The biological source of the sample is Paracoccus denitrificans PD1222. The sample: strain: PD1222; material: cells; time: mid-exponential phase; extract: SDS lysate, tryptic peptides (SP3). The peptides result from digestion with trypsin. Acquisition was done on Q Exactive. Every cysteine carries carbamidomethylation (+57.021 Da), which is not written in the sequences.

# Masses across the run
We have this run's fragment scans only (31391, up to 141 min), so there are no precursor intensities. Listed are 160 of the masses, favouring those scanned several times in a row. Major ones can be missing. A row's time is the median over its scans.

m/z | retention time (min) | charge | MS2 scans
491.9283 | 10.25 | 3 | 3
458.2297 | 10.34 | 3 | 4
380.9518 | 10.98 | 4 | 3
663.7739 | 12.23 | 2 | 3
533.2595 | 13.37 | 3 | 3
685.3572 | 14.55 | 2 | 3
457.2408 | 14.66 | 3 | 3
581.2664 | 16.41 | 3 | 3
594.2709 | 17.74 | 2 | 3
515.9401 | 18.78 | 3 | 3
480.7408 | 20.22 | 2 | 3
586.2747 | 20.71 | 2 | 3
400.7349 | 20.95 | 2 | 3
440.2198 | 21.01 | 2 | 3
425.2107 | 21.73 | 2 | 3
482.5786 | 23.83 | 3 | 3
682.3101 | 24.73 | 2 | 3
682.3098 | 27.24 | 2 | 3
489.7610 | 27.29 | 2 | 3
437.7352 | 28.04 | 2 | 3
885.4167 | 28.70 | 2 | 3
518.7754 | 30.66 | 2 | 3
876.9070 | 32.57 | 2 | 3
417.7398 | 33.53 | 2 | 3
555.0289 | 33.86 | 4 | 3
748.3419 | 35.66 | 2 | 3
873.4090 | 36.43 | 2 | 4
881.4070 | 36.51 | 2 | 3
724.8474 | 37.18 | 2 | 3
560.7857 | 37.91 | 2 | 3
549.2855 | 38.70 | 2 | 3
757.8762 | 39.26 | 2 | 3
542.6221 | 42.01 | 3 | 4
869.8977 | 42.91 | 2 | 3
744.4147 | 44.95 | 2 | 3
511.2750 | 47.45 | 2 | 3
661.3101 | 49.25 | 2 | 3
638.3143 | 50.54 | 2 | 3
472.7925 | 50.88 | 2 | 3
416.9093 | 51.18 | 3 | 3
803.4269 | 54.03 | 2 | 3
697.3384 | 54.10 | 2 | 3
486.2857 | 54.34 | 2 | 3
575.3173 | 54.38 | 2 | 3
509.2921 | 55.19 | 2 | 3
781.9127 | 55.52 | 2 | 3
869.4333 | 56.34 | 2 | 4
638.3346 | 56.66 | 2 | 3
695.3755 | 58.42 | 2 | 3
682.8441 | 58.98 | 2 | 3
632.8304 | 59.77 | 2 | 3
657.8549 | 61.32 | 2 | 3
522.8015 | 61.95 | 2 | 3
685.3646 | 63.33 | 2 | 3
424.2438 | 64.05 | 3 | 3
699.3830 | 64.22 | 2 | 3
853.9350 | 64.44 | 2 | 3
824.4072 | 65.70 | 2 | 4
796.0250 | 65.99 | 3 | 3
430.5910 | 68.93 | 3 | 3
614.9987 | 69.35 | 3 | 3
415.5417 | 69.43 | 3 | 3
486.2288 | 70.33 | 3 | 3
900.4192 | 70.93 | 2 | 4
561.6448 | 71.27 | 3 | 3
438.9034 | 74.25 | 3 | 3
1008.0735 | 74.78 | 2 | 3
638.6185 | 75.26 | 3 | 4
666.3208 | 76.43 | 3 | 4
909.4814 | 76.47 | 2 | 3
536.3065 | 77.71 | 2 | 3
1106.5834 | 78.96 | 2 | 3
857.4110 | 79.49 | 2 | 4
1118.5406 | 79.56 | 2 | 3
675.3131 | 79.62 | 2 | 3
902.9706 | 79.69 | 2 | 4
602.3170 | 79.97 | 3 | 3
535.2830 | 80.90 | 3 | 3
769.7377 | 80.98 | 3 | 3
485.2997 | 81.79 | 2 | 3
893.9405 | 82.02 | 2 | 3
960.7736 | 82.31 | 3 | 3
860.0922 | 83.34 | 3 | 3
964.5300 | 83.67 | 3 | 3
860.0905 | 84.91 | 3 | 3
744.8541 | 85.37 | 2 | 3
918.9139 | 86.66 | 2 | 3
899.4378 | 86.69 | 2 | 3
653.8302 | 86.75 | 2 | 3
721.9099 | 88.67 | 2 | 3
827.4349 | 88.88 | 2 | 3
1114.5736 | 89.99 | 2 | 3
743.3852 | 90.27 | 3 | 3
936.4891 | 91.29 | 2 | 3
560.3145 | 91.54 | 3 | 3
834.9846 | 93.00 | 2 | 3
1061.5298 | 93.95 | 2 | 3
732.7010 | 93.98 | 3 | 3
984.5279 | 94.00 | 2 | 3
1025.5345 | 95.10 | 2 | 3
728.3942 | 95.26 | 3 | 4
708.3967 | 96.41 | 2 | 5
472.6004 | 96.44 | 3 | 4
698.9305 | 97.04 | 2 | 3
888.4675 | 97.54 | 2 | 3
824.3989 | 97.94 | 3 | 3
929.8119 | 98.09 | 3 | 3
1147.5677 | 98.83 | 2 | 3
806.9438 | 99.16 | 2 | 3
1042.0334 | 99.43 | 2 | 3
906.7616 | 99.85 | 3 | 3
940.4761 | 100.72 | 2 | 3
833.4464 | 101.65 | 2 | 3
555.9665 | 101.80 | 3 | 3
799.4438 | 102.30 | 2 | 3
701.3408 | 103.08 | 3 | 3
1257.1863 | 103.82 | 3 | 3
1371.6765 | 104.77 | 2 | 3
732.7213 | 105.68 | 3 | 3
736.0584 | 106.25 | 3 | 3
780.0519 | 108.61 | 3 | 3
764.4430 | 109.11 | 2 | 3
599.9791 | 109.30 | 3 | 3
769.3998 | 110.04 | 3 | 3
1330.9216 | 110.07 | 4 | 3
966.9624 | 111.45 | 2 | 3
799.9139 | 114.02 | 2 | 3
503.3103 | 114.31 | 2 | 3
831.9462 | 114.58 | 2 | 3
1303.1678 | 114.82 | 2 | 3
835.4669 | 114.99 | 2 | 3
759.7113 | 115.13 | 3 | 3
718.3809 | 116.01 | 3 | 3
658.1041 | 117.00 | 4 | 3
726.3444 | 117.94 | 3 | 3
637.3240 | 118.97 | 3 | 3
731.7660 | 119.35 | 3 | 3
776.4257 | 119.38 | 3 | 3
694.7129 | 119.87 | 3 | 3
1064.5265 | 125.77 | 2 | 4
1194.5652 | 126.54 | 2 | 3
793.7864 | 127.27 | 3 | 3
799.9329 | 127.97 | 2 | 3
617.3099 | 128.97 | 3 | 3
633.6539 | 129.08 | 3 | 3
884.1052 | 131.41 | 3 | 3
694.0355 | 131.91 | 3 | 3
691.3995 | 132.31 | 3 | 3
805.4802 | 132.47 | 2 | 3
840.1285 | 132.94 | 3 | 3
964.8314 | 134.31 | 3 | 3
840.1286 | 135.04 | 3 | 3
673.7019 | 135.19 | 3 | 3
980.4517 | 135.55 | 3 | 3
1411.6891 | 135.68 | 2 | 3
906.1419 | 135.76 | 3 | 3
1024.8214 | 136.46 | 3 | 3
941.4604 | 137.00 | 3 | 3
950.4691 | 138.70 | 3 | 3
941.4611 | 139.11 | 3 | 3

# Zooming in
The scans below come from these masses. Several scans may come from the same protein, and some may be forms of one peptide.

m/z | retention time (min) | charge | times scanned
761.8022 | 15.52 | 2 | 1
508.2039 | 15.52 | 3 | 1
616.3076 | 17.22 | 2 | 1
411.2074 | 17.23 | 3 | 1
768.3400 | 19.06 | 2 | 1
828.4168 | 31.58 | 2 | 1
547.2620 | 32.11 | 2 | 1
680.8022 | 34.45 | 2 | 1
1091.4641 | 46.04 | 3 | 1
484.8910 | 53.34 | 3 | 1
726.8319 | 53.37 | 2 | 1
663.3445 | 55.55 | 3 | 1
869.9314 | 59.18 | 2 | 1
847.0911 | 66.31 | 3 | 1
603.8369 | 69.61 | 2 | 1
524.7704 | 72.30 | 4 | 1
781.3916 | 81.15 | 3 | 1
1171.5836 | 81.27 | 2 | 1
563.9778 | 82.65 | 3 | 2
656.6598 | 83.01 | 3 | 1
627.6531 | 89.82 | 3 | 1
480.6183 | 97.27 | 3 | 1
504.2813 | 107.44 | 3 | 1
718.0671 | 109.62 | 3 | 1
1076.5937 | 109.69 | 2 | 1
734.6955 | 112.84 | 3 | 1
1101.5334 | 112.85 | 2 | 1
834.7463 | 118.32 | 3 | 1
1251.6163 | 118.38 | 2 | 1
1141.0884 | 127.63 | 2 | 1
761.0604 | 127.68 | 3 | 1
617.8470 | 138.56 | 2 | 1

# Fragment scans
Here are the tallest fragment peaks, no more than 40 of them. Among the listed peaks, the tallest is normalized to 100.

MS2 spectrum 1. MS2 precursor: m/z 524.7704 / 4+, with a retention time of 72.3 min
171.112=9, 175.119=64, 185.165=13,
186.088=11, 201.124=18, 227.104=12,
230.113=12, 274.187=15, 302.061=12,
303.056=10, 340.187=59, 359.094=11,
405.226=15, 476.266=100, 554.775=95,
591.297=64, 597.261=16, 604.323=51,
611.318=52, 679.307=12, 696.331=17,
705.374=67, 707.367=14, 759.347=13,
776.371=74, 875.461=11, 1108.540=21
Top hit: KYRPETFADLVGQDAMVR, 90%
Ions assigned:
175.119: y1
274.187: y2
405.226: y3
476.266: y4
591.297: y5
776.371: y7
1108.540: b9
554.775: b9++
611.318: b10++
759.347: y7-NH3
186.088: internal GQ
227.104: internal PE
Likely also present: NPENAAVAVTQGIMR, charge 3, m/z 524.27; its peaks: b6 597.261, y5 604.323, b7 696.331, y6 705.374

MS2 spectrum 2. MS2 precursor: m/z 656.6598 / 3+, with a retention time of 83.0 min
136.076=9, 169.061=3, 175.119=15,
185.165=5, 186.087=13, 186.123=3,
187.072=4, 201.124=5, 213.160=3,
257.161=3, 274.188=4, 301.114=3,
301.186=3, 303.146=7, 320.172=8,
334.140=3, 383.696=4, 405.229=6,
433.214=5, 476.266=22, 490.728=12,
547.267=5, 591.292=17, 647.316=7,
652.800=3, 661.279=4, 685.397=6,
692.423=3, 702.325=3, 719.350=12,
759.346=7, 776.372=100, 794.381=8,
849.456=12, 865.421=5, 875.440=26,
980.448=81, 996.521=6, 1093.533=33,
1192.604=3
Against scan 1, this peptide measures about 128.09 Da lighter. The peaks in common include that scan's y1, y2, y3, y4, y5 and y7. Moved by the same mass, divided by the ion's charge: that scan's b9 to 980.448 (b8 here), b9++ to 490.728 (b8++ here), b10++ to 547.267 (b9++ here).
Top hit: YRPETFADLVGQDAMVR, 99%
Ions assigned:
175.119: y1
274.188: y2
405.229: y3
476.266: y4
591.292: y5
719.350: y6
776.372: y7
875.440: y8
320.172: b2
647.316: b5
794.381: b6
865.421: b7
433.214: b7++
980.448: b8
490.728: b8++
1093.533: b9
547.267: b9++
1192.604: b10
257.161: y2-NH3
702.325: y6-NH3
759.346: y7-NH3
303.146: b2-NH3
185.165: internal LV-CO
186.087: internal GQ
187.072: internal AD
213.160: internal LV
301.114: internal GQD
334.140: internal FAD
661.279: internal PETFAD
136.076: imm(Y)

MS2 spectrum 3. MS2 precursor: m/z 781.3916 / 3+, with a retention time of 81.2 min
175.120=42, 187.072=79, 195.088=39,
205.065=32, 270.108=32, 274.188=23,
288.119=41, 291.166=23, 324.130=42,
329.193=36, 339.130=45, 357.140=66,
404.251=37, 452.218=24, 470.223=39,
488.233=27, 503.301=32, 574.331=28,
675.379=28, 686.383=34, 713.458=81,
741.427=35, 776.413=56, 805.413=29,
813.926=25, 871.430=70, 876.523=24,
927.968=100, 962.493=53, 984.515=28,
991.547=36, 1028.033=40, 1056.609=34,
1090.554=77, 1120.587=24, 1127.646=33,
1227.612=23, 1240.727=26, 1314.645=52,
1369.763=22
Top hit: DATSLLDQAISHGAGETTATQVR, 99%
Ions assigned:
175.120: y1
274.188: y2
503.301: y4
574.331: y5
675.379: y6
962.493: y9
1090.554: y11
1227.612: y12
1314.645: y13
813.926: y16++
871.430: y17++
927.968: y18++
984.515: y19++
1028.033: y20++
187.072: b2
288.119: b3
488.233: b5
329.193: y6-H2O++
805.413: y16-NH3++
270.108: b3-H2O
357.140: b4-H2O
470.223: b5-H2O
195.088: internal HG

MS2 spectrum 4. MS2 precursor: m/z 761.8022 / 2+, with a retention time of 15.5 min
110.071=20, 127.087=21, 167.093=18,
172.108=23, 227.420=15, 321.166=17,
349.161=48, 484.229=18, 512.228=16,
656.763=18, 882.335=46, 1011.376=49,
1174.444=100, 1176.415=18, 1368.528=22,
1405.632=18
Top hit: GPGHYECVCCGAR, 90%
Ions assigned:
882.335: y7
1011.376: y8
1174.444: y9
1368.528: y11
349.161: b4
512.228: b5
127.087: a2
321.166: a4
484.229: a5
110.071: imm(H)

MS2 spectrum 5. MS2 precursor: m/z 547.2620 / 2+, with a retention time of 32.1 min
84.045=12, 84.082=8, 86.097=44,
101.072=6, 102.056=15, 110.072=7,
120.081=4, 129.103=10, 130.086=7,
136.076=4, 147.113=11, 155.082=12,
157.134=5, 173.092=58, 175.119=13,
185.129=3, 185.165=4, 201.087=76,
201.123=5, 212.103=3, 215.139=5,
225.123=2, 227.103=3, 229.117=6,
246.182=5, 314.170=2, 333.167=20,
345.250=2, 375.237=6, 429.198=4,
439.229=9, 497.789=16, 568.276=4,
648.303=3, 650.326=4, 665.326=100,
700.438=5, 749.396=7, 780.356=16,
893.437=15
Top hit: AELDPETYR, 99%
Ions assigned:
175.119: y1
439.229: y3
568.276: y4
665.326: y5
333.167: y5++
780.356: y6
893.437: y7
201.087: b2
314.170: b3
429.198: b4
648.303: y5-NH3
173.092: a2
201.123: internal LD-CO
227.103: internal PE
229.117: internal LD
84.045: imm(E-H2O)
86.097: imm(L/I)
102.056: imm(E)
136.076: imm(Y)

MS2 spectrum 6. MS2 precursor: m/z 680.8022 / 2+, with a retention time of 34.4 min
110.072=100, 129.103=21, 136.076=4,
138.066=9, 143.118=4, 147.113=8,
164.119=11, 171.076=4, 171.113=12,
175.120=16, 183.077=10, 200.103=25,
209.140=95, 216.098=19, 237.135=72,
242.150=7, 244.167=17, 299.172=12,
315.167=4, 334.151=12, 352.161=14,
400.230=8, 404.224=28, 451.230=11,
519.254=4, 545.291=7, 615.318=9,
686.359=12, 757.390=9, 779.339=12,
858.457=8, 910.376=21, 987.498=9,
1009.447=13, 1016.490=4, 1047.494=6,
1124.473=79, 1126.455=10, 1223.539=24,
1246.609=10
Top hit: HVDVMEMDAASR, 99%
Ions assigned:
175.120: y1
404.224: y4
519.254: y5
779.339: y7
910.376: y8
1009.447: y9
1124.473: y10
1223.539: y11
237.135: b2
352.161: b3
451.230: b4
334.151: b3-H2O
209.140: a2
110.072: imm(H)

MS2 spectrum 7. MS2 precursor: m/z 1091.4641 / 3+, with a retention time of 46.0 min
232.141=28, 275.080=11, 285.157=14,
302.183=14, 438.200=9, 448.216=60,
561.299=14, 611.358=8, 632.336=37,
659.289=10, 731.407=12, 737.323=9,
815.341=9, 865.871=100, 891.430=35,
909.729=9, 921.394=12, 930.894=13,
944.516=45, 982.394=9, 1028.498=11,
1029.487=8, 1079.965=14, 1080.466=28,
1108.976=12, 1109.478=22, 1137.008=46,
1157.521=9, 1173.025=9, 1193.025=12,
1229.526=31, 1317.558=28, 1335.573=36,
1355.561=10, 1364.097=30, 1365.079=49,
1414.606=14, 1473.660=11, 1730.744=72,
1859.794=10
Top hit: GLNCTGPDGQGGPTTEPCGVCEHCVAISEGR, 99%
Ions assigned:
232.141: y2
448.216: y4
561.299: y5
632.336: y6
731.407: y7
891.430: y8
1028.498: y9
1157.521: y10
1317.558: y11
659.289: y11++
1473.660: y13
737.323: y13++
1730.744: y15
865.871: y15++
1859.794: y16
1079.965: y19++
1137.008: y21++
1229.526: y23++
1335.573: y25++
1364.097: y26++
1414.606: y27++
285.157: b3
815.341: b8
921.394: y16-H2O++
1355.561: y26-NH3++
982.394: b10-H2O
275.080: internal NC
1080.466: y19++ 13C

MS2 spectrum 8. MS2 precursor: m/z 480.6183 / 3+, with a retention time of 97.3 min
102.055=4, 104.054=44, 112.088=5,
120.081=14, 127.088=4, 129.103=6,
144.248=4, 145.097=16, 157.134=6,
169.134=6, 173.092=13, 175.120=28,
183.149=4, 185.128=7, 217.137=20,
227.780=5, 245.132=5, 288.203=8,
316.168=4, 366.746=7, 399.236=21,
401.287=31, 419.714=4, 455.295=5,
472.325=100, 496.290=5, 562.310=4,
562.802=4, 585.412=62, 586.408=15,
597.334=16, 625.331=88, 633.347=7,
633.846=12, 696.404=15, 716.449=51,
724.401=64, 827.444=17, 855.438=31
Top hit: RIEPEVMIALLR, 99%
Ions assigned:
175.120: y1
288.203: y2
401.287: y3
472.325: y4
585.412: y5
716.449: y6
399.236: b3
496.290: b4
625.331: b5
724.401: b6
855.438: b7
455.295: y4-NH3
127.088: b2-NH3++
419.714: b7-NH3++
597.334: a5
696.404: a6
827.444: a7
157.134: internal IA-CO
185.128: internal IA
217.137: internal MI-CO
245.132: internal MI
316.168: internal MIA
102.055: imm(E)
104.054: imm(M)
112.088: imm(R-NH3)

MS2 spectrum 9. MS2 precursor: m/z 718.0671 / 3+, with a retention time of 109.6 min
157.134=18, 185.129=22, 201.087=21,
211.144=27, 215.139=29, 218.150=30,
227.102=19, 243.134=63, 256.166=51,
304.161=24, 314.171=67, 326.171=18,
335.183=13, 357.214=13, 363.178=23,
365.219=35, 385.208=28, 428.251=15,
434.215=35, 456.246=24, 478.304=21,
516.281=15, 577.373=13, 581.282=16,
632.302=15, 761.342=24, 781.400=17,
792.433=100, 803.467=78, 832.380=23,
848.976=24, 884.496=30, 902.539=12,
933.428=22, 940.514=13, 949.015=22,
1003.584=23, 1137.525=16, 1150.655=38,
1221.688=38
Top hit: AALEALPAGHAFTVPEVLFAK, 99%
Ions assigned:
218.150: y2
365.219: y3
478.304: y4
577.373: y5
803.467: y7
902.539: y8
1003.584: y9
1150.655: y10
1221.688: y11
792.433: y15++
848.976: y16++
884.496: y17++
949.015: y18++
256.166: b3
385.208: b4
456.246: b5
357.214: a4
428.251: a5
157.134: internal AL-CO
185.129: internal AL
201.087: internal EA
211.144: internal LP
215.139: internal LE-CO
227.102: internal PE
243.134: internal LE
314.171: internal ALE
326.171: internal VPE
363.178: internal PAGH
434.215: internal PAGHA
581.282: internal PAGHAF
Likely also present: SPAFILNQFGFTAENVDER, charge 3, m/z 719.02; its peaks: y2 304.161, b5 516.281, y5 632.302, y6 761.342, y7 832.380, y8 933.428, y10 1137.525

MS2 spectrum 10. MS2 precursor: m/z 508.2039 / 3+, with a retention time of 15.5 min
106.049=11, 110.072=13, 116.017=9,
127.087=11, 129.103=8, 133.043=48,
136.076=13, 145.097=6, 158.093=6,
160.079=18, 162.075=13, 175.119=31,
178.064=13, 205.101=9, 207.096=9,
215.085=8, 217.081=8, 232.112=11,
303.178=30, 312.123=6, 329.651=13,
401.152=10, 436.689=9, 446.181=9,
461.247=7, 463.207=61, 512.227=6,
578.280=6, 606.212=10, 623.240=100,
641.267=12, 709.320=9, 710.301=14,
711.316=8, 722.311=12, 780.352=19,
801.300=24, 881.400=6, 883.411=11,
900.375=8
Top hit: GPGHYECVCCGAR, 99%
Ions assigned:
175.119: y1
303.178: y3
463.207: y4
232.112: y4++
623.240: y5
312.123: y5++
722.311: y6
512.227: b5
641.267: b6
801.300: b7
401.152: b7++
900.375: b8
158.093: y1-NH3
446.181: y4-NH3
606.212: y5-NH3
127.087: a2
110.072: imm(H)
133.043: imm(C(cam))
136.076: imm(Y)

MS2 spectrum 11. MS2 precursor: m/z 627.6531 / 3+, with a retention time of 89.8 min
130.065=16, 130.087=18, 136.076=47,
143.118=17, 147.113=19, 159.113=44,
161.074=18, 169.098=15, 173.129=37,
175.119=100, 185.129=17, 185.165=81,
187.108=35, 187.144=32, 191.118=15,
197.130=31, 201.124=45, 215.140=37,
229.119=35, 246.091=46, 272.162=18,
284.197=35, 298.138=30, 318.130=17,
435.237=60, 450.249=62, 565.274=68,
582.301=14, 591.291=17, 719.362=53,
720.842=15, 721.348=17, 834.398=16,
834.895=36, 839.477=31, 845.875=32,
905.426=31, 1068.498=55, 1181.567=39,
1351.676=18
Top hit: VSETLGLLYADHFPYR, 90%
Ions assigned:
175.119: y1
435.237: y3
582.301: y4
719.362: y5
834.398: y6
905.426: y7
1068.498: y8
1181.567: y9
591.291: y9++
1351.676: y11
187.108: b2
565.274: y4-NH3
169.098: b2-H2O
298.138: b3-H2O
159.113: a2
187.144: internal TL-CO
197.130: internal TL-H2O
215.140: internal TL
272.162: internal TLG
284.197: internal LGL
318.130: internal SET
136.076: imm(Y)

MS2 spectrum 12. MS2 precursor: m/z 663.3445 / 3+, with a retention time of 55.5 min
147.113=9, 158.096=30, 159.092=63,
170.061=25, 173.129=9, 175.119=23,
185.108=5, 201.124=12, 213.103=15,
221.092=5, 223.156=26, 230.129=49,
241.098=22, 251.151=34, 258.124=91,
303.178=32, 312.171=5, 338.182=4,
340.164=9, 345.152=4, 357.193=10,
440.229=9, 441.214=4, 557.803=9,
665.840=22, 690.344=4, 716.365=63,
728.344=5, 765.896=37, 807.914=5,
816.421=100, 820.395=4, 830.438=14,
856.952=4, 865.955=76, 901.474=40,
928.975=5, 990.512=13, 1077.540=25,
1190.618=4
Top hit: WAVTVTSEAGRPTISEQR, 99%
Ions assigned:
175.119: y1
303.178: y2
830.438: y7
557.803: y10++
665.840: y12++
716.365: y13++
765.896: y14++
816.421: y15++
865.955: y16++
901.474: y17++
258.124: b2
357.193: b3
807.914: y15-NH3++
856.952: y16-H2O++
440.229: b4-H2O
230.129: a2
173.129: internal VT-CO
201.124: internal VT
159.092: imm(W)

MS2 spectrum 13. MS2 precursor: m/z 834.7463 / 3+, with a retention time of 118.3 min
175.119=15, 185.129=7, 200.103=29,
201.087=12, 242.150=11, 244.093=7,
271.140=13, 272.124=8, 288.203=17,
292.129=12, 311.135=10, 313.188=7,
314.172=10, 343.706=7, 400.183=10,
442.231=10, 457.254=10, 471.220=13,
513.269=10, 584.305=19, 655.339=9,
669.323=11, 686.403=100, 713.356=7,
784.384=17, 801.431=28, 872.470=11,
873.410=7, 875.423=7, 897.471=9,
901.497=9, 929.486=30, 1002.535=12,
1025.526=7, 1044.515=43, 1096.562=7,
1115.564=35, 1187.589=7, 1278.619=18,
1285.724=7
Top hit: GAAAEALAELQAQYADGADPMAVLR, 99%
Ions assigned:
175.119: y1
288.203: y2
686.403: y6
343.706: y6++
801.431: y7
872.470: y8
929.486: y9
1044.515: y10
1115.564: y11
1278.619: y12
1187.589: y23++
200.103: b3
271.140: b4
400.183: b5
471.220: b6
584.305: b7
655.339: b8
784.384: b9
897.471: b10
1025.526: b11
1096.562: b12
201.087: internal AE
242.150: internal LQ
244.093: internal ADG
272.124: internal AAE
292.129: internal QY
313.188: internal LQA
Likely also present: LAEAGILTGWIIEQR, charge 2, m/z 835.47; its peaks: b2 185.129, b3 314.172, b5 442.231, y8 1002.535, y11 1285.724

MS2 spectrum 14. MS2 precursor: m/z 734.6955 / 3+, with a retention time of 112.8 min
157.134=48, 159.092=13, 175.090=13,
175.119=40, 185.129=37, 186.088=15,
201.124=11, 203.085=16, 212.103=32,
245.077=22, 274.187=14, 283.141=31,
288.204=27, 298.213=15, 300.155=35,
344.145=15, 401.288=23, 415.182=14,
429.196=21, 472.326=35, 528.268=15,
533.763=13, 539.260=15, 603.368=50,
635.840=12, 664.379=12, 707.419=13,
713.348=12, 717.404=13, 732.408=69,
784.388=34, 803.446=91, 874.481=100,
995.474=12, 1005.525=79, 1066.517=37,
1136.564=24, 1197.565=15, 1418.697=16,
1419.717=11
Top hit: ALDEVGQAPNAMMAAEMAIIR, 99%
Ions assigned:
175.119: y1
288.204: y2
401.288: y3
472.326: y4
603.368: y5
732.408: y6
803.446: y7
874.481: y8
1005.525: y9
1136.564: y10
1418.697: y13
185.129: b2
300.155: b3
429.196: b4
528.268: b5
713.348: b7
784.388: b8
995.474: b10
1066.517: b11
1197.565: b12
157.134: a2
175.090: internal AM-CO
186.088: internal GQ
203.085: internal AM
212.103: internal PN
245.077: internal DE
283.141: internal APN
298.213: internal AII
344.145: internal DEV

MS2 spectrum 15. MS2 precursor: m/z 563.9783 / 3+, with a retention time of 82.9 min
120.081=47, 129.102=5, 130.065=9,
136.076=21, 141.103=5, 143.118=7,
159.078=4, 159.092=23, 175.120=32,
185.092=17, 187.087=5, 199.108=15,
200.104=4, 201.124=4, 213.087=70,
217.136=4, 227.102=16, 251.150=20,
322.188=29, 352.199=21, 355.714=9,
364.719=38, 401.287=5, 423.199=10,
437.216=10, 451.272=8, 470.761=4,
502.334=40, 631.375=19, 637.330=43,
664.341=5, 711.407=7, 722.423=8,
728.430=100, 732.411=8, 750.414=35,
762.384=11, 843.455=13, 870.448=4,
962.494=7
Top hit: LTHVADLPDPETLIR, 99%
Ions assigned:
175.120: y1
401.287: y3
502.334: y4
631.375: y5
728.430: y6
364.719: y6++
843.455: y7
470.761: y8++
352.199: b3
637.330: b6
750.414: b7
962.494: b9
711.407: y6-NH3
355.714: y6-H2O++
732.411: b7-H2O
722.423: a7
185.092: internal PD-CO
199.108: internal PE-CO
213.087: internal PD
227.102: internal PE
423.199: internal HVAD

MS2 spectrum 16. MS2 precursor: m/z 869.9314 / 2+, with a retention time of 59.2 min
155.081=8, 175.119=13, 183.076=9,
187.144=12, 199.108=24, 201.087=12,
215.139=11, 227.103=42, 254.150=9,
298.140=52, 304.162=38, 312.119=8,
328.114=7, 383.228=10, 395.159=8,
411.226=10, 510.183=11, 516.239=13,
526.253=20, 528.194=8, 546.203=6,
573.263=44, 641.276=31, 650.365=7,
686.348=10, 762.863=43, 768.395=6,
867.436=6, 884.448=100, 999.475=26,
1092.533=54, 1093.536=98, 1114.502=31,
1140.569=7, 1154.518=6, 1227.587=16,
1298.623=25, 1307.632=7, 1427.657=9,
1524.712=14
Top hit: ITPEALDDPTIGPDER, 99%
Ions assigned:
175.119: y1
304.162: y2
516.239: y4
573.263: y5
686.348: y6
884.448: y8
999.475: y9
1114.502: y10
1227.587: y11
1298.623: y12
1427.657: y13
1524.712: y14
762.863: y14++
215.139: b2
187.144: a2
155.081: internal GP
183.076: internal EA-H2O
199.108: internal TP
201.087: internal EA
227.103: internal PE
298.140: internal PEA
328.114: internal DDP
411.226: internal PEAL
526.253: internal PEALD
641.276: internal PEALDD

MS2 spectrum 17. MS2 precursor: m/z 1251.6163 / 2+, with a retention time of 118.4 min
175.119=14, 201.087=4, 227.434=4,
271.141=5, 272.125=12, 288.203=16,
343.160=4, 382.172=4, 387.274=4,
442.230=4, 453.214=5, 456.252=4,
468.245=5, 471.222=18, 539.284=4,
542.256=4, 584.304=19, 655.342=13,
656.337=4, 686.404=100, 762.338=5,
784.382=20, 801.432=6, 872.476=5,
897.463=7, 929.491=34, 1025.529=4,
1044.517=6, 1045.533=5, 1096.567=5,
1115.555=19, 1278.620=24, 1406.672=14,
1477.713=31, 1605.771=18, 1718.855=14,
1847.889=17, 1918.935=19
Same neutral mass as scan 13, in a different charge state and at about the same time. Shared peaks include that scan's y2, y6, y7, y8, y9, y10, y11 and y12.
Top hit: GAAAEALAELQAQYADGADPMAVLR, 99%
Ions assigned:
175.119: y1
288.203: y2
387.274: y3
686.404: y6
801.432: y7
872.476: y8
929.491: y9
1044.517: y10
1115.555: y11
1278.620: y12
1406.672: y13
1477.713: y14
1605.771: y15
1718.855: y16
1847.889: y17
1918.935: y18
271.141: b4
471.222: b6
584.304: b7
655.342: b8
784.382: b9
897.463: b10
1025.529: b11
1096.567: b12
382.172: b5-H2O
453.214: b6-H2O
201.087: internal AE
272.125: internal AAE
343.160: internal AAAE
442.230: internal AELQ

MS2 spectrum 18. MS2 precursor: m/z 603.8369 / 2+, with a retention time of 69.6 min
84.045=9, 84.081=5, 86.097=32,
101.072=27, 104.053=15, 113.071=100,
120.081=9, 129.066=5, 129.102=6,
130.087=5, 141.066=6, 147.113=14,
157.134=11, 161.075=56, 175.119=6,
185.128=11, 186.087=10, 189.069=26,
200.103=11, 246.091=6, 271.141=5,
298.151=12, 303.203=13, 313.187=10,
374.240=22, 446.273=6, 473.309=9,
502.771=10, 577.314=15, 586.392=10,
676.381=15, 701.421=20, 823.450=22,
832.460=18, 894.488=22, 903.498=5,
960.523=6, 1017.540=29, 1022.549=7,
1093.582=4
Top hit: IAQAFVMTGIR, 99%
Ions assigned:
175.119: y1
446.273: y4
577.314: y5
676.381: y6
823.450: y7
894.488: y8
1022.549: y9
1093.582: y10
185.128: b2
313.187: b3
502.771: y9-H2O++
157.134: a2
271.141: internal AQA
84.045: imm(Q-NH3)
86.097: imm(L/I)
101.072: imm(Q)
104.053: imm(M)
120.081: imm(F)
Likely also present: GMGGAMDLVAGVK, charge 2, m/z 603.30; its peaks: y1 147.113, b2 189.069, b3 246.091, y3 303.203, y4 374.240, y5 473.309, y6 586.392, y7 701.421, y8 832.460, y9 903.498, y10 960.523, y11 1017.540

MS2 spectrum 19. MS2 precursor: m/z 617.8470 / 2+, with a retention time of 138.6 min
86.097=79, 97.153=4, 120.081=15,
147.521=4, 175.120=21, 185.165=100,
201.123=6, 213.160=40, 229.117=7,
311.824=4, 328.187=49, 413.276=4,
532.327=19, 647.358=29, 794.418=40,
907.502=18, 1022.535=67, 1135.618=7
Top hit: VLDLFDMILR, 99%
Ions assigned:
175.120: y1
532.327: y4
647.358: y5
794.418: y6
907.502: y7
1022.535: y8
1135.618: y9
213.160: b2
328.187: b3
185.165: a2
201.123: internal LD-CO
229.117: internal LD
86.097: imm(L/I)
120.081: imm(F)

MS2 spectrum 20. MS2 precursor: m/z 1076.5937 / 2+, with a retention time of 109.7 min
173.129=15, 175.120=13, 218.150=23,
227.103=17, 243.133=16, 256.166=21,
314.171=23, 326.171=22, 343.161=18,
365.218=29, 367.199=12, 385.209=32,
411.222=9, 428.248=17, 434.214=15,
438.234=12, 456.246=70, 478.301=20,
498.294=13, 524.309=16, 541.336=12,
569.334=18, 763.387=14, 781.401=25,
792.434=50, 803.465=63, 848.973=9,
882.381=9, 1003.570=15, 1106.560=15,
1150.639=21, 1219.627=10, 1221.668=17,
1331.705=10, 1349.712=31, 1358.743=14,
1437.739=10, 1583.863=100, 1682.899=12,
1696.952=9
The same neutral mass as scan 9, in a different charge state and at about the same time. Recurring here: that scan's y3, y4, y7, y9, y10, y11, y15++ and y16++.
Top hit: AALEALPAGHAFTVPEVLFAK, 99%
Ions assigned:
218.150: y2
365.218: y3
478.301: y4
803.465: y7
1003.570: y9
1150.639: y10
1221.668: y11
1358.743: y12
1583.863: y15
792.434: y15++
1696.952: y16
848.973: y16++
256.166: b3
385.209: b4
456.246: b5
569.334: b6
1349.712: b14
367.199: b4-H2O
438.234: b5-H2O
1331.705: b14-H2O
428.248: a5
541.336: a6
227.103: internal PE
243.133: internal LE
314.171: internal ALE
326.171: internal VPE
411.222: internal EALP
434.214: internal PAGHA

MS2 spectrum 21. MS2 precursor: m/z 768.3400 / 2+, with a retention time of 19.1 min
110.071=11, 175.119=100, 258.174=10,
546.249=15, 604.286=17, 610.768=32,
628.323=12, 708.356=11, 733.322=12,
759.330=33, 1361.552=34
Top hit: ISDESRDEWQDR, 90%
Ions assigned:
175.119: y1
604.286: y4
733.322: y5
546.249: y8++
610.768: y9++
1361.552: b11
759.330: prec-H2O++

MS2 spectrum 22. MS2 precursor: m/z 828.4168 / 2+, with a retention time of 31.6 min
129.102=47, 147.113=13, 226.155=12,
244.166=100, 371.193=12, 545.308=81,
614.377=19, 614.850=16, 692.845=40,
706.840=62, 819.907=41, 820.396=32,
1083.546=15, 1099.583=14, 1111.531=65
Top hit: QAGTERPFSHPGFPK, 60% / something else, 40%
Ions assigned:
147.113: y1
244.166: y2
545.308: y5
1111.531: b10
706.840: b13++
129.102: y1-H2O
226.155: y2-H2O
819.907: prec-NH3++

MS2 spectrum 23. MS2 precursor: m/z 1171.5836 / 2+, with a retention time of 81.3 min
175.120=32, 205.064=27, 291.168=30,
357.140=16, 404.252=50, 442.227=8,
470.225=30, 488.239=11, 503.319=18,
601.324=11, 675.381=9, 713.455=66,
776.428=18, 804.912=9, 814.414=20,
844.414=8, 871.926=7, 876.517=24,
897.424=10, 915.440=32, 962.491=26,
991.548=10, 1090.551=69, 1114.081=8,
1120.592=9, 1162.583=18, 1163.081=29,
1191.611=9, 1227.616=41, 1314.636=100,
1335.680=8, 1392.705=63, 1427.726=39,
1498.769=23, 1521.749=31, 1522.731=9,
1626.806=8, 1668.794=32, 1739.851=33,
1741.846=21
The same neutral mass as scan 3, in a different charge state and at about the same time. Recurring here: that scan's b5, y1, y6, y9, y11, y12 and y13.
Top hit: DATSLLDQAISHGAGETTATQVR, 99%
Ions assigned:
175.120: y1
675.381: y6
776.428: y7
962.491: y9
1090.551: y11
1227.616: y12
1314.636: y13
1427.726: y14
1498.769: y15
1626.806: y16
1741.846: y17
1114.081: y22++
488.239: b5
601.324: b6
844.414: b8
915.440: b9
804.912: y16-H2O++
357.140: b4-H2O
470.225: b5-H2O
897.424: b9-H2O
1162.583: prec-H2O++
1163.081: prec-NH3++

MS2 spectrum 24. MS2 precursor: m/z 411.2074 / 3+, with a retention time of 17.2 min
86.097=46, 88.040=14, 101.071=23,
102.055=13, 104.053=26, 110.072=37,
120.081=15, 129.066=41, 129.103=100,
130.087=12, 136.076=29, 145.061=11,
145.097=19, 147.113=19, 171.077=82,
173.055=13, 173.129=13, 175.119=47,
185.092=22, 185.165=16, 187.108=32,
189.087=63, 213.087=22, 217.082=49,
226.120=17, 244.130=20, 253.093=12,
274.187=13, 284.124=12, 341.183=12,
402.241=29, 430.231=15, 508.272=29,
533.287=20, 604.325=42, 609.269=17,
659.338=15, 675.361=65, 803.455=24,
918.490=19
Top hit: TDPDKAAMQVR, 99%
Ions assigned:
175.119: y1
274.187: y2
533.287: y4
604.325: y5
675.361: y6
803.455: y7
918.490: y8
508.272: y9++
217.082: b2
189.087: a2
341.183: internal PDK
88.040: imm(D)
101.071: imm(Q)
104.053: imm(M)

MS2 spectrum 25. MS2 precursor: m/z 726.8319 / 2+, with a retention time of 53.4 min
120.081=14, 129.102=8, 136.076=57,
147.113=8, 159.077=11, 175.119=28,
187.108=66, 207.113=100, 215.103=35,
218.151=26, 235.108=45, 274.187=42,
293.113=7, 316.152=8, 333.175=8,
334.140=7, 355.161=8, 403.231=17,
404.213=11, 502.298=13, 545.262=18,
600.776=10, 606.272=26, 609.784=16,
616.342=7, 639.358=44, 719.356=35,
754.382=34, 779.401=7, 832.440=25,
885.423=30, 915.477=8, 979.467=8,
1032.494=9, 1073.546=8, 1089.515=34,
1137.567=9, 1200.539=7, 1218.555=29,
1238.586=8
Top hit: AYEGFMDHVEVR, 99%
Ions assigned:
175.119: y1
274.187: y2
403.231: y3
502.298: y4
639.358: y5
754.382: y6
885.423: y7
1032.494: y8
1089.515: y9
545.262: y9++
1218.555: y10
609.784: y10++
235.108: b2
1200.539: y10-H2O
600.776: y10-H2O++
207.113: a2
293.113: internal YE
334.140: internal EGF
120.081: imm(F)
136.076: imm(Y)
Likely also present: DVTGTM(+15.99)ILSDADAK, charge 2, m/z 726.85; its peaks: y1 147.113, b2 215.103, y2 218.151, b3 316.152, y3 333.175, y4 404.213, y6 606.272, y7 719.356, y8 832.440, y12 1238.586

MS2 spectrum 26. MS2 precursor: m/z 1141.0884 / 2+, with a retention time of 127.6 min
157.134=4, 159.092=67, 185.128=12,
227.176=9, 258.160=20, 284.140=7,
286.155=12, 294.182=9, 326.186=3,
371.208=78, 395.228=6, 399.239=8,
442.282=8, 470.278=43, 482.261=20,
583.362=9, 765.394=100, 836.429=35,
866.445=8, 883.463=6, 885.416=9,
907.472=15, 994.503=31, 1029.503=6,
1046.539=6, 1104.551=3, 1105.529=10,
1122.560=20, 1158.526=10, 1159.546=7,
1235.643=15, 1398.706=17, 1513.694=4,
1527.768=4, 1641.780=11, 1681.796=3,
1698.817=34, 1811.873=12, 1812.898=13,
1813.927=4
Top hit: AIWVLGNEYLQSAAPWSTFK, 99%
Ions assigned:
294.182: y2
395.228: y3
482.261: y4
765.394: y6
836.429: y7
907.472: y8
994.503: y9
1122.560: y10
1235.643: y11
1398.706: y12
1527.768: y13
1641.780: y14
1698.817: y15
185.128: b2
371.208: b3
470.278: b4
583.362: b5
883.463: b8
1046.539: b9
1104.551: y10-H2O
1105.529: y10-NH3
1681.796: y15-NH3
866.445: b8-NH3
1029.503: b9-NH3
157.134: a2
442.282: a4
258.160: internal WV-CO
284.140: internal PW
286.155: internal WV
399.239: internal IWV
159.092: imm(W)

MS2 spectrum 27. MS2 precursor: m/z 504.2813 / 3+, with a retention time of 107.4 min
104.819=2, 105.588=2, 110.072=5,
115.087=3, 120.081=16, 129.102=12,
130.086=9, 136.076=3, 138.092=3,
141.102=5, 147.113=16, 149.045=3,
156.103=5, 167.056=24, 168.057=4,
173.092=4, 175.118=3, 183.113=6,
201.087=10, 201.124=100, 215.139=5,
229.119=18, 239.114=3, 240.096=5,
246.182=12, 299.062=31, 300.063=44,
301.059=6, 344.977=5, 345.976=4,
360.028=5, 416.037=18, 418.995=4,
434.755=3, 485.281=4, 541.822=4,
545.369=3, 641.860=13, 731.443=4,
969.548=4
Top hit: DLAEITHWVSIVK, 99%
Ions assigned:
147.113: y1
246.182: y2
545.369: y5
731.443: y6
434.755: y7++
969.548: y8
485.281: y8++
541.822: y9++
641.860: y11++
229.119: b2
129.102: y1-H2O
130.086: y1-NH3
215.139: y4-NH3++
201.124: a2
173.092: internal AE-CO
201.087: internal AE
239.114: internal TH
110.072: imm(H)

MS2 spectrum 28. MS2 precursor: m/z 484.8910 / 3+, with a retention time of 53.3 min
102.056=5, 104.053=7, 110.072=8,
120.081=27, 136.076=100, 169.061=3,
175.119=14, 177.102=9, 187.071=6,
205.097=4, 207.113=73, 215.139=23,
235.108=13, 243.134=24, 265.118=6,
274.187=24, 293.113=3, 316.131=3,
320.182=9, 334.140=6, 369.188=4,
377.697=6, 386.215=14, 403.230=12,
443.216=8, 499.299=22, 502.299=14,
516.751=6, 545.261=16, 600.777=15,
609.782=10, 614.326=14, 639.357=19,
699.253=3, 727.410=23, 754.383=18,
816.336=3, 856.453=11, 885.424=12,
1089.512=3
The same neutral mass as scan 25, in a different charge state and at about the same time. The peaks in common include scan 25's y3, y4, y5, y6, y7, y9, y9++ and y10++.
Top hit: AYEGFMDHVEVR, 99%
Ions assigned:
175.119: y1
274.187: y2
403.230: y3
502.299: y4
639.357: y5
320.182: y5++
754.383: y6
377.697: y6++
885.424: y7
443.216: y7++
516.751: y8++
1089.512: y9
545.261: y9++
609.782: y10++
235.108: b2
600.777: y10-H2O++
207.113: a2
169.061: internal EG-H2O
177.102: internal GF-CO
187.071: internal EG
205.097: internal GF
265.118: internal YE-CO
293.113: internal YE
316.131: internal EGF-H2O
334.140: internal EGF
102.056: imm(E)
104.053: imm(M)
110.072: imm(H)
120.081: imm(F)
136.076: imm(Y)
Likely also present: IEIDIPNR, charge 2, m/z 485.27; its peaks: b2 243.134, y3 386.215, y4 499.299, y5 614.326, y6 727.410, y7 856.453

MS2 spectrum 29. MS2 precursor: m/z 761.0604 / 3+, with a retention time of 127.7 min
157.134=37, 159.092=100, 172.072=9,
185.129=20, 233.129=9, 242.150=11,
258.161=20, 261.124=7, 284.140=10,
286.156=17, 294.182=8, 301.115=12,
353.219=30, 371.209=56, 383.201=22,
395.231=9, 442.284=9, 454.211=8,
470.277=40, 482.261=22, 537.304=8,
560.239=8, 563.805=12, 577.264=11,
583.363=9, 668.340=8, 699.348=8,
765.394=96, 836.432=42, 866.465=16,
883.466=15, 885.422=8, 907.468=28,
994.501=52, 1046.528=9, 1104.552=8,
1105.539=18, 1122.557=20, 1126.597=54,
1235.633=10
Same neutral mass as scan 26, in a different charge state and at about the same time. Shared peaks include that scan's y3, y4, y6, y7, y8, y9, y10 and y11.
Top hit: AIWVLGNEYLQSAAPWSTFK, 99%
Ions assigned:
294.182: y2
395.231: y3
482.261: y4
668.340: y5
765.394: y6
383.201: y6++
836.432: y7
907.468: y8
994.501: y9
1122.557: y10
1235.633: y11
185.129: b2
371.209: b3
470.277: b4
583.363: b5
883.466: b8
1046.528: b9
1104.552: y10-H2O
1105.539: y10-NH3
157.134: a2
442.284: a4
172.072: internal GN
242.150: internal LQ
258.161: internal WV-CO
284.140: internal PW
286.156: internal WV
301.115: internal GNE
159.092: imm(W)

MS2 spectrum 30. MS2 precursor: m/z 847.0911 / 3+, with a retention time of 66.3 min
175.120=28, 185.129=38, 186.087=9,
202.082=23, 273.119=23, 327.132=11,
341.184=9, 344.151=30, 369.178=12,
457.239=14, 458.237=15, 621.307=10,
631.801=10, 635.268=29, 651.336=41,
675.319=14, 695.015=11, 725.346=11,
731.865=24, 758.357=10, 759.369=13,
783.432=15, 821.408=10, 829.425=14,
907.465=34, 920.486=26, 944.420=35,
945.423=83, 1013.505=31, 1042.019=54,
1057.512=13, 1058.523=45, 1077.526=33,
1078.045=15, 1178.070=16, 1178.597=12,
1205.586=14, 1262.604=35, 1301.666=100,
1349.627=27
Top hit: AISNAGPDGVQEVPHFHMHILGGR, 90%
Ions assigned:
175.120: y1
783.432: y7
920.486: y8
1301.666: y11
651.336: y11++
829.425: y14++
907.465: y16++
1013.505: y18++
1042.019: y19++
1077.526: y20++
1178.070: y22++
185.129: b2
457.239: b5
369.178: b4-NH3
186.087: internal NA
202.082: internal SN
273.119: internal SNA
327.132: internal GPDG
Likely also present: DDLSGFIGEHYGPER, charge 2, m/z 846.39; its peaks: y4 458.237, b6 635.268, y6 758.357, y8 944.420

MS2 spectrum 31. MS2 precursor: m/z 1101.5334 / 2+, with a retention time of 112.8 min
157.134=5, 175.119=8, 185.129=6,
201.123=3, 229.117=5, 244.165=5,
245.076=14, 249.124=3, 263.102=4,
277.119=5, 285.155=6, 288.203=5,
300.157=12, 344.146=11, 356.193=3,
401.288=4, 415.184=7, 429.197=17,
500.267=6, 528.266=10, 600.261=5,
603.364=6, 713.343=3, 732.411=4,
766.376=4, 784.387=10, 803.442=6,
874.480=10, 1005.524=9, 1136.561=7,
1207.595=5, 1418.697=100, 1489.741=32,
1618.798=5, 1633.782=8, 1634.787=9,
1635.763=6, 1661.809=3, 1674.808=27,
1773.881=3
Same neutral mass as scan 14, at another charge and at about the same time. Recurring here: scan 14's y3, y5, y6, y7, y8, y9, y10 and y13.
Top hit: ALDEVGQAPNAMMAAEMAIIR, 90%
Ions assigned:
175.119: y1
288.203: y2
401.288: y3
603.364: y5
732.411: y6
803.442: y7
874.480: y8
1005.524: y9
1136.561: y10
1207.595: y11
1418.697: y13
1489.741: y14
1674.808: y16
1773.881: y17
185.129: b2
300.157: b3
429.197: b4
528.266: b5
713.343: b7
784.387: b8
766.376: b8-H2O
157.134: a2
201.123: internal LD-CO
229.117: internal LD
245.076: internal DE
285.155: internal VGQ
344.146: internal DEV
356.193: internal VGQA

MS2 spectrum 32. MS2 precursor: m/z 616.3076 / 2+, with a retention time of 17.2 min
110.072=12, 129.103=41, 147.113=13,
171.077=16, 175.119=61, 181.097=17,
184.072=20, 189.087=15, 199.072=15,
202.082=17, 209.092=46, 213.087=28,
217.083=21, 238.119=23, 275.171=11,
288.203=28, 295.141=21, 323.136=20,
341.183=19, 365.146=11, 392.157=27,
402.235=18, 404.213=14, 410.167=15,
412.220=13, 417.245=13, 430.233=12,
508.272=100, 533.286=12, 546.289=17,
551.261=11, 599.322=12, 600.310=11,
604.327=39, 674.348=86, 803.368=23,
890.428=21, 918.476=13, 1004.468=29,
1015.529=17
Same neutral mass as scan 24, at another charge and at about the same time. Shared peaks include scan 24's b2, y1, y4, y5, y8 and y9++.
Top hit: TDPDKAAMQVR, 99%
Ions assigned:
175.119: y1
533.286: y4
604.327: y5
402.235: y7++
918.476: y8
1015.529: y9
508.272: y9++
217.083: b2
199.072: b2-H2O
189.087: a2
341.183: internal PDK
412.220: internal PDKA
Likely also present: EPGGSEGAEEIR, charge 2, m/z 615.78; its peaks: y2 288.203, y3 417.245, y4 546.289, y6 674.348, y8 890.428, y10 1004.468

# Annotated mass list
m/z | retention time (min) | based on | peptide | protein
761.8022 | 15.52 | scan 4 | GPGHYECVCCGAR | peptide-methionine (R)-S-oxide reductase (A1B394)
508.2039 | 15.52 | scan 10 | GPGHYECVCCGAR | peptide-methionine (R)-S-oxide reductase (A1B394)
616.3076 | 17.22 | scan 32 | TDPDKAAMQVR | metG
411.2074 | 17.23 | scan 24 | TDPDKAAMQVR | metG
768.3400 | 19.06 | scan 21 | ISDESRDEWQDR | metG
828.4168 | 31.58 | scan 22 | QAGTERPFSHPGFPK (uncertain) | peptide-methionine (R)-S-oxide reductase (A1B394), if the peptide is right
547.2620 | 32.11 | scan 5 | AELDPETYR | peptide-methionine (R)-S-oxide reductase (A1B394)
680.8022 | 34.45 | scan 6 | HVDVMEMDAASR | dnaX
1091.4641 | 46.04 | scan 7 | GLNCTGPDGQGGPTTEPCGVCEHCVAISEGR | dnaX
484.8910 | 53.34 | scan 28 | AYEGFMDHVEVR | metG
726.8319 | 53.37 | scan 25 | AYEGFMDHVEVR | metG
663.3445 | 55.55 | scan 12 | WAVTVTSEAGRPTISEQR | dnaX
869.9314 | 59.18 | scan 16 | ITPEALDDPTIGPDER | dnaX
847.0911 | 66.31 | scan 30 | AISNAGPDGVQEVPHFHMHILGGR | Histidine triad (HIT) protein (A1B359)
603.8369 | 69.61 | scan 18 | IAQAFVMTGIR | dnaX
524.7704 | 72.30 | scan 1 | KYRPETFADLVGQDAMVR | dnaX
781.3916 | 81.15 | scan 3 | DATSLLDQAISHGAGETTATQVR | dnaX
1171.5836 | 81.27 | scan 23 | DATSLLDQAISHGAGETTATQVR | dnaX
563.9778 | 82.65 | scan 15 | LTHVADLPDPETLIR | dnaX
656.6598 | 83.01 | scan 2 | YRPETFADLVGQDAMVR | dnaX
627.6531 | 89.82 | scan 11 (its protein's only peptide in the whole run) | VSETLGLLYADHFPYR | FAD dependent oxidoreductase (A1BBT2) (rests on one peptide)
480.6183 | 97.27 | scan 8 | RIEPEVMIALLR | dnaX
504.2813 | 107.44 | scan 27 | DLAEITHWVSIVK | dnaX
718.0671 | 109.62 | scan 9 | AALEALPAGHAFTVPEVLFAK | metG
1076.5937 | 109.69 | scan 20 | AALEALPAGHAFTVPEVLFAK | metG
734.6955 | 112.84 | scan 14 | ALDEVGQAPNAMMAAEMAIIR | dnaX
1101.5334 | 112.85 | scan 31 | ALDEVGQAPNAMMAAEMAIIR | dnaX
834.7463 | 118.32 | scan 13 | GAAAEALAELQAQYADGADPMAVLR | dnaX
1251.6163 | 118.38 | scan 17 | GAAAEALAELQAQYADGADPMAVLR | dnaX
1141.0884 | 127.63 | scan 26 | AIWVLGNEYLQSAAPWSTFK | metG
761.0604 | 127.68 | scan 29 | AIWVLGNEYLQSAAPWSTFK | metG
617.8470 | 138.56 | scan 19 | VLDLFDMILR | dnaX

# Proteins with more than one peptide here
- Scans 1, 2, 3, 6, 7, 8, 12, 13, 14, 15, 16, 17, 18, 19, 23, 27 and 31: 14 peptides of DNA polymerase III subunit gamma/tau (dnaX, A1B872). These scans cover residues 14-31, 42-52, 66-108, 187-198, 226-248, 259-322, 347-382 and 503-520 of its 592 residues.
- Scans 4, 5 and 10: 2 peptides of peptide-methionine (R)-S-oxide reductase (Pden_1893, A1B394). These scans cover residues 14-22 and 41-53 of its 130 residues. Scan 22 may belong here too.
- Scans 9, 20, 21, 24, 25, 26, 28, 29 and 32: 5 peptides of Methionine--tRNA ligase (metG, A1B3P3). These scans cover residues 444-455, 463-493 and 534-566 of its 572 residues.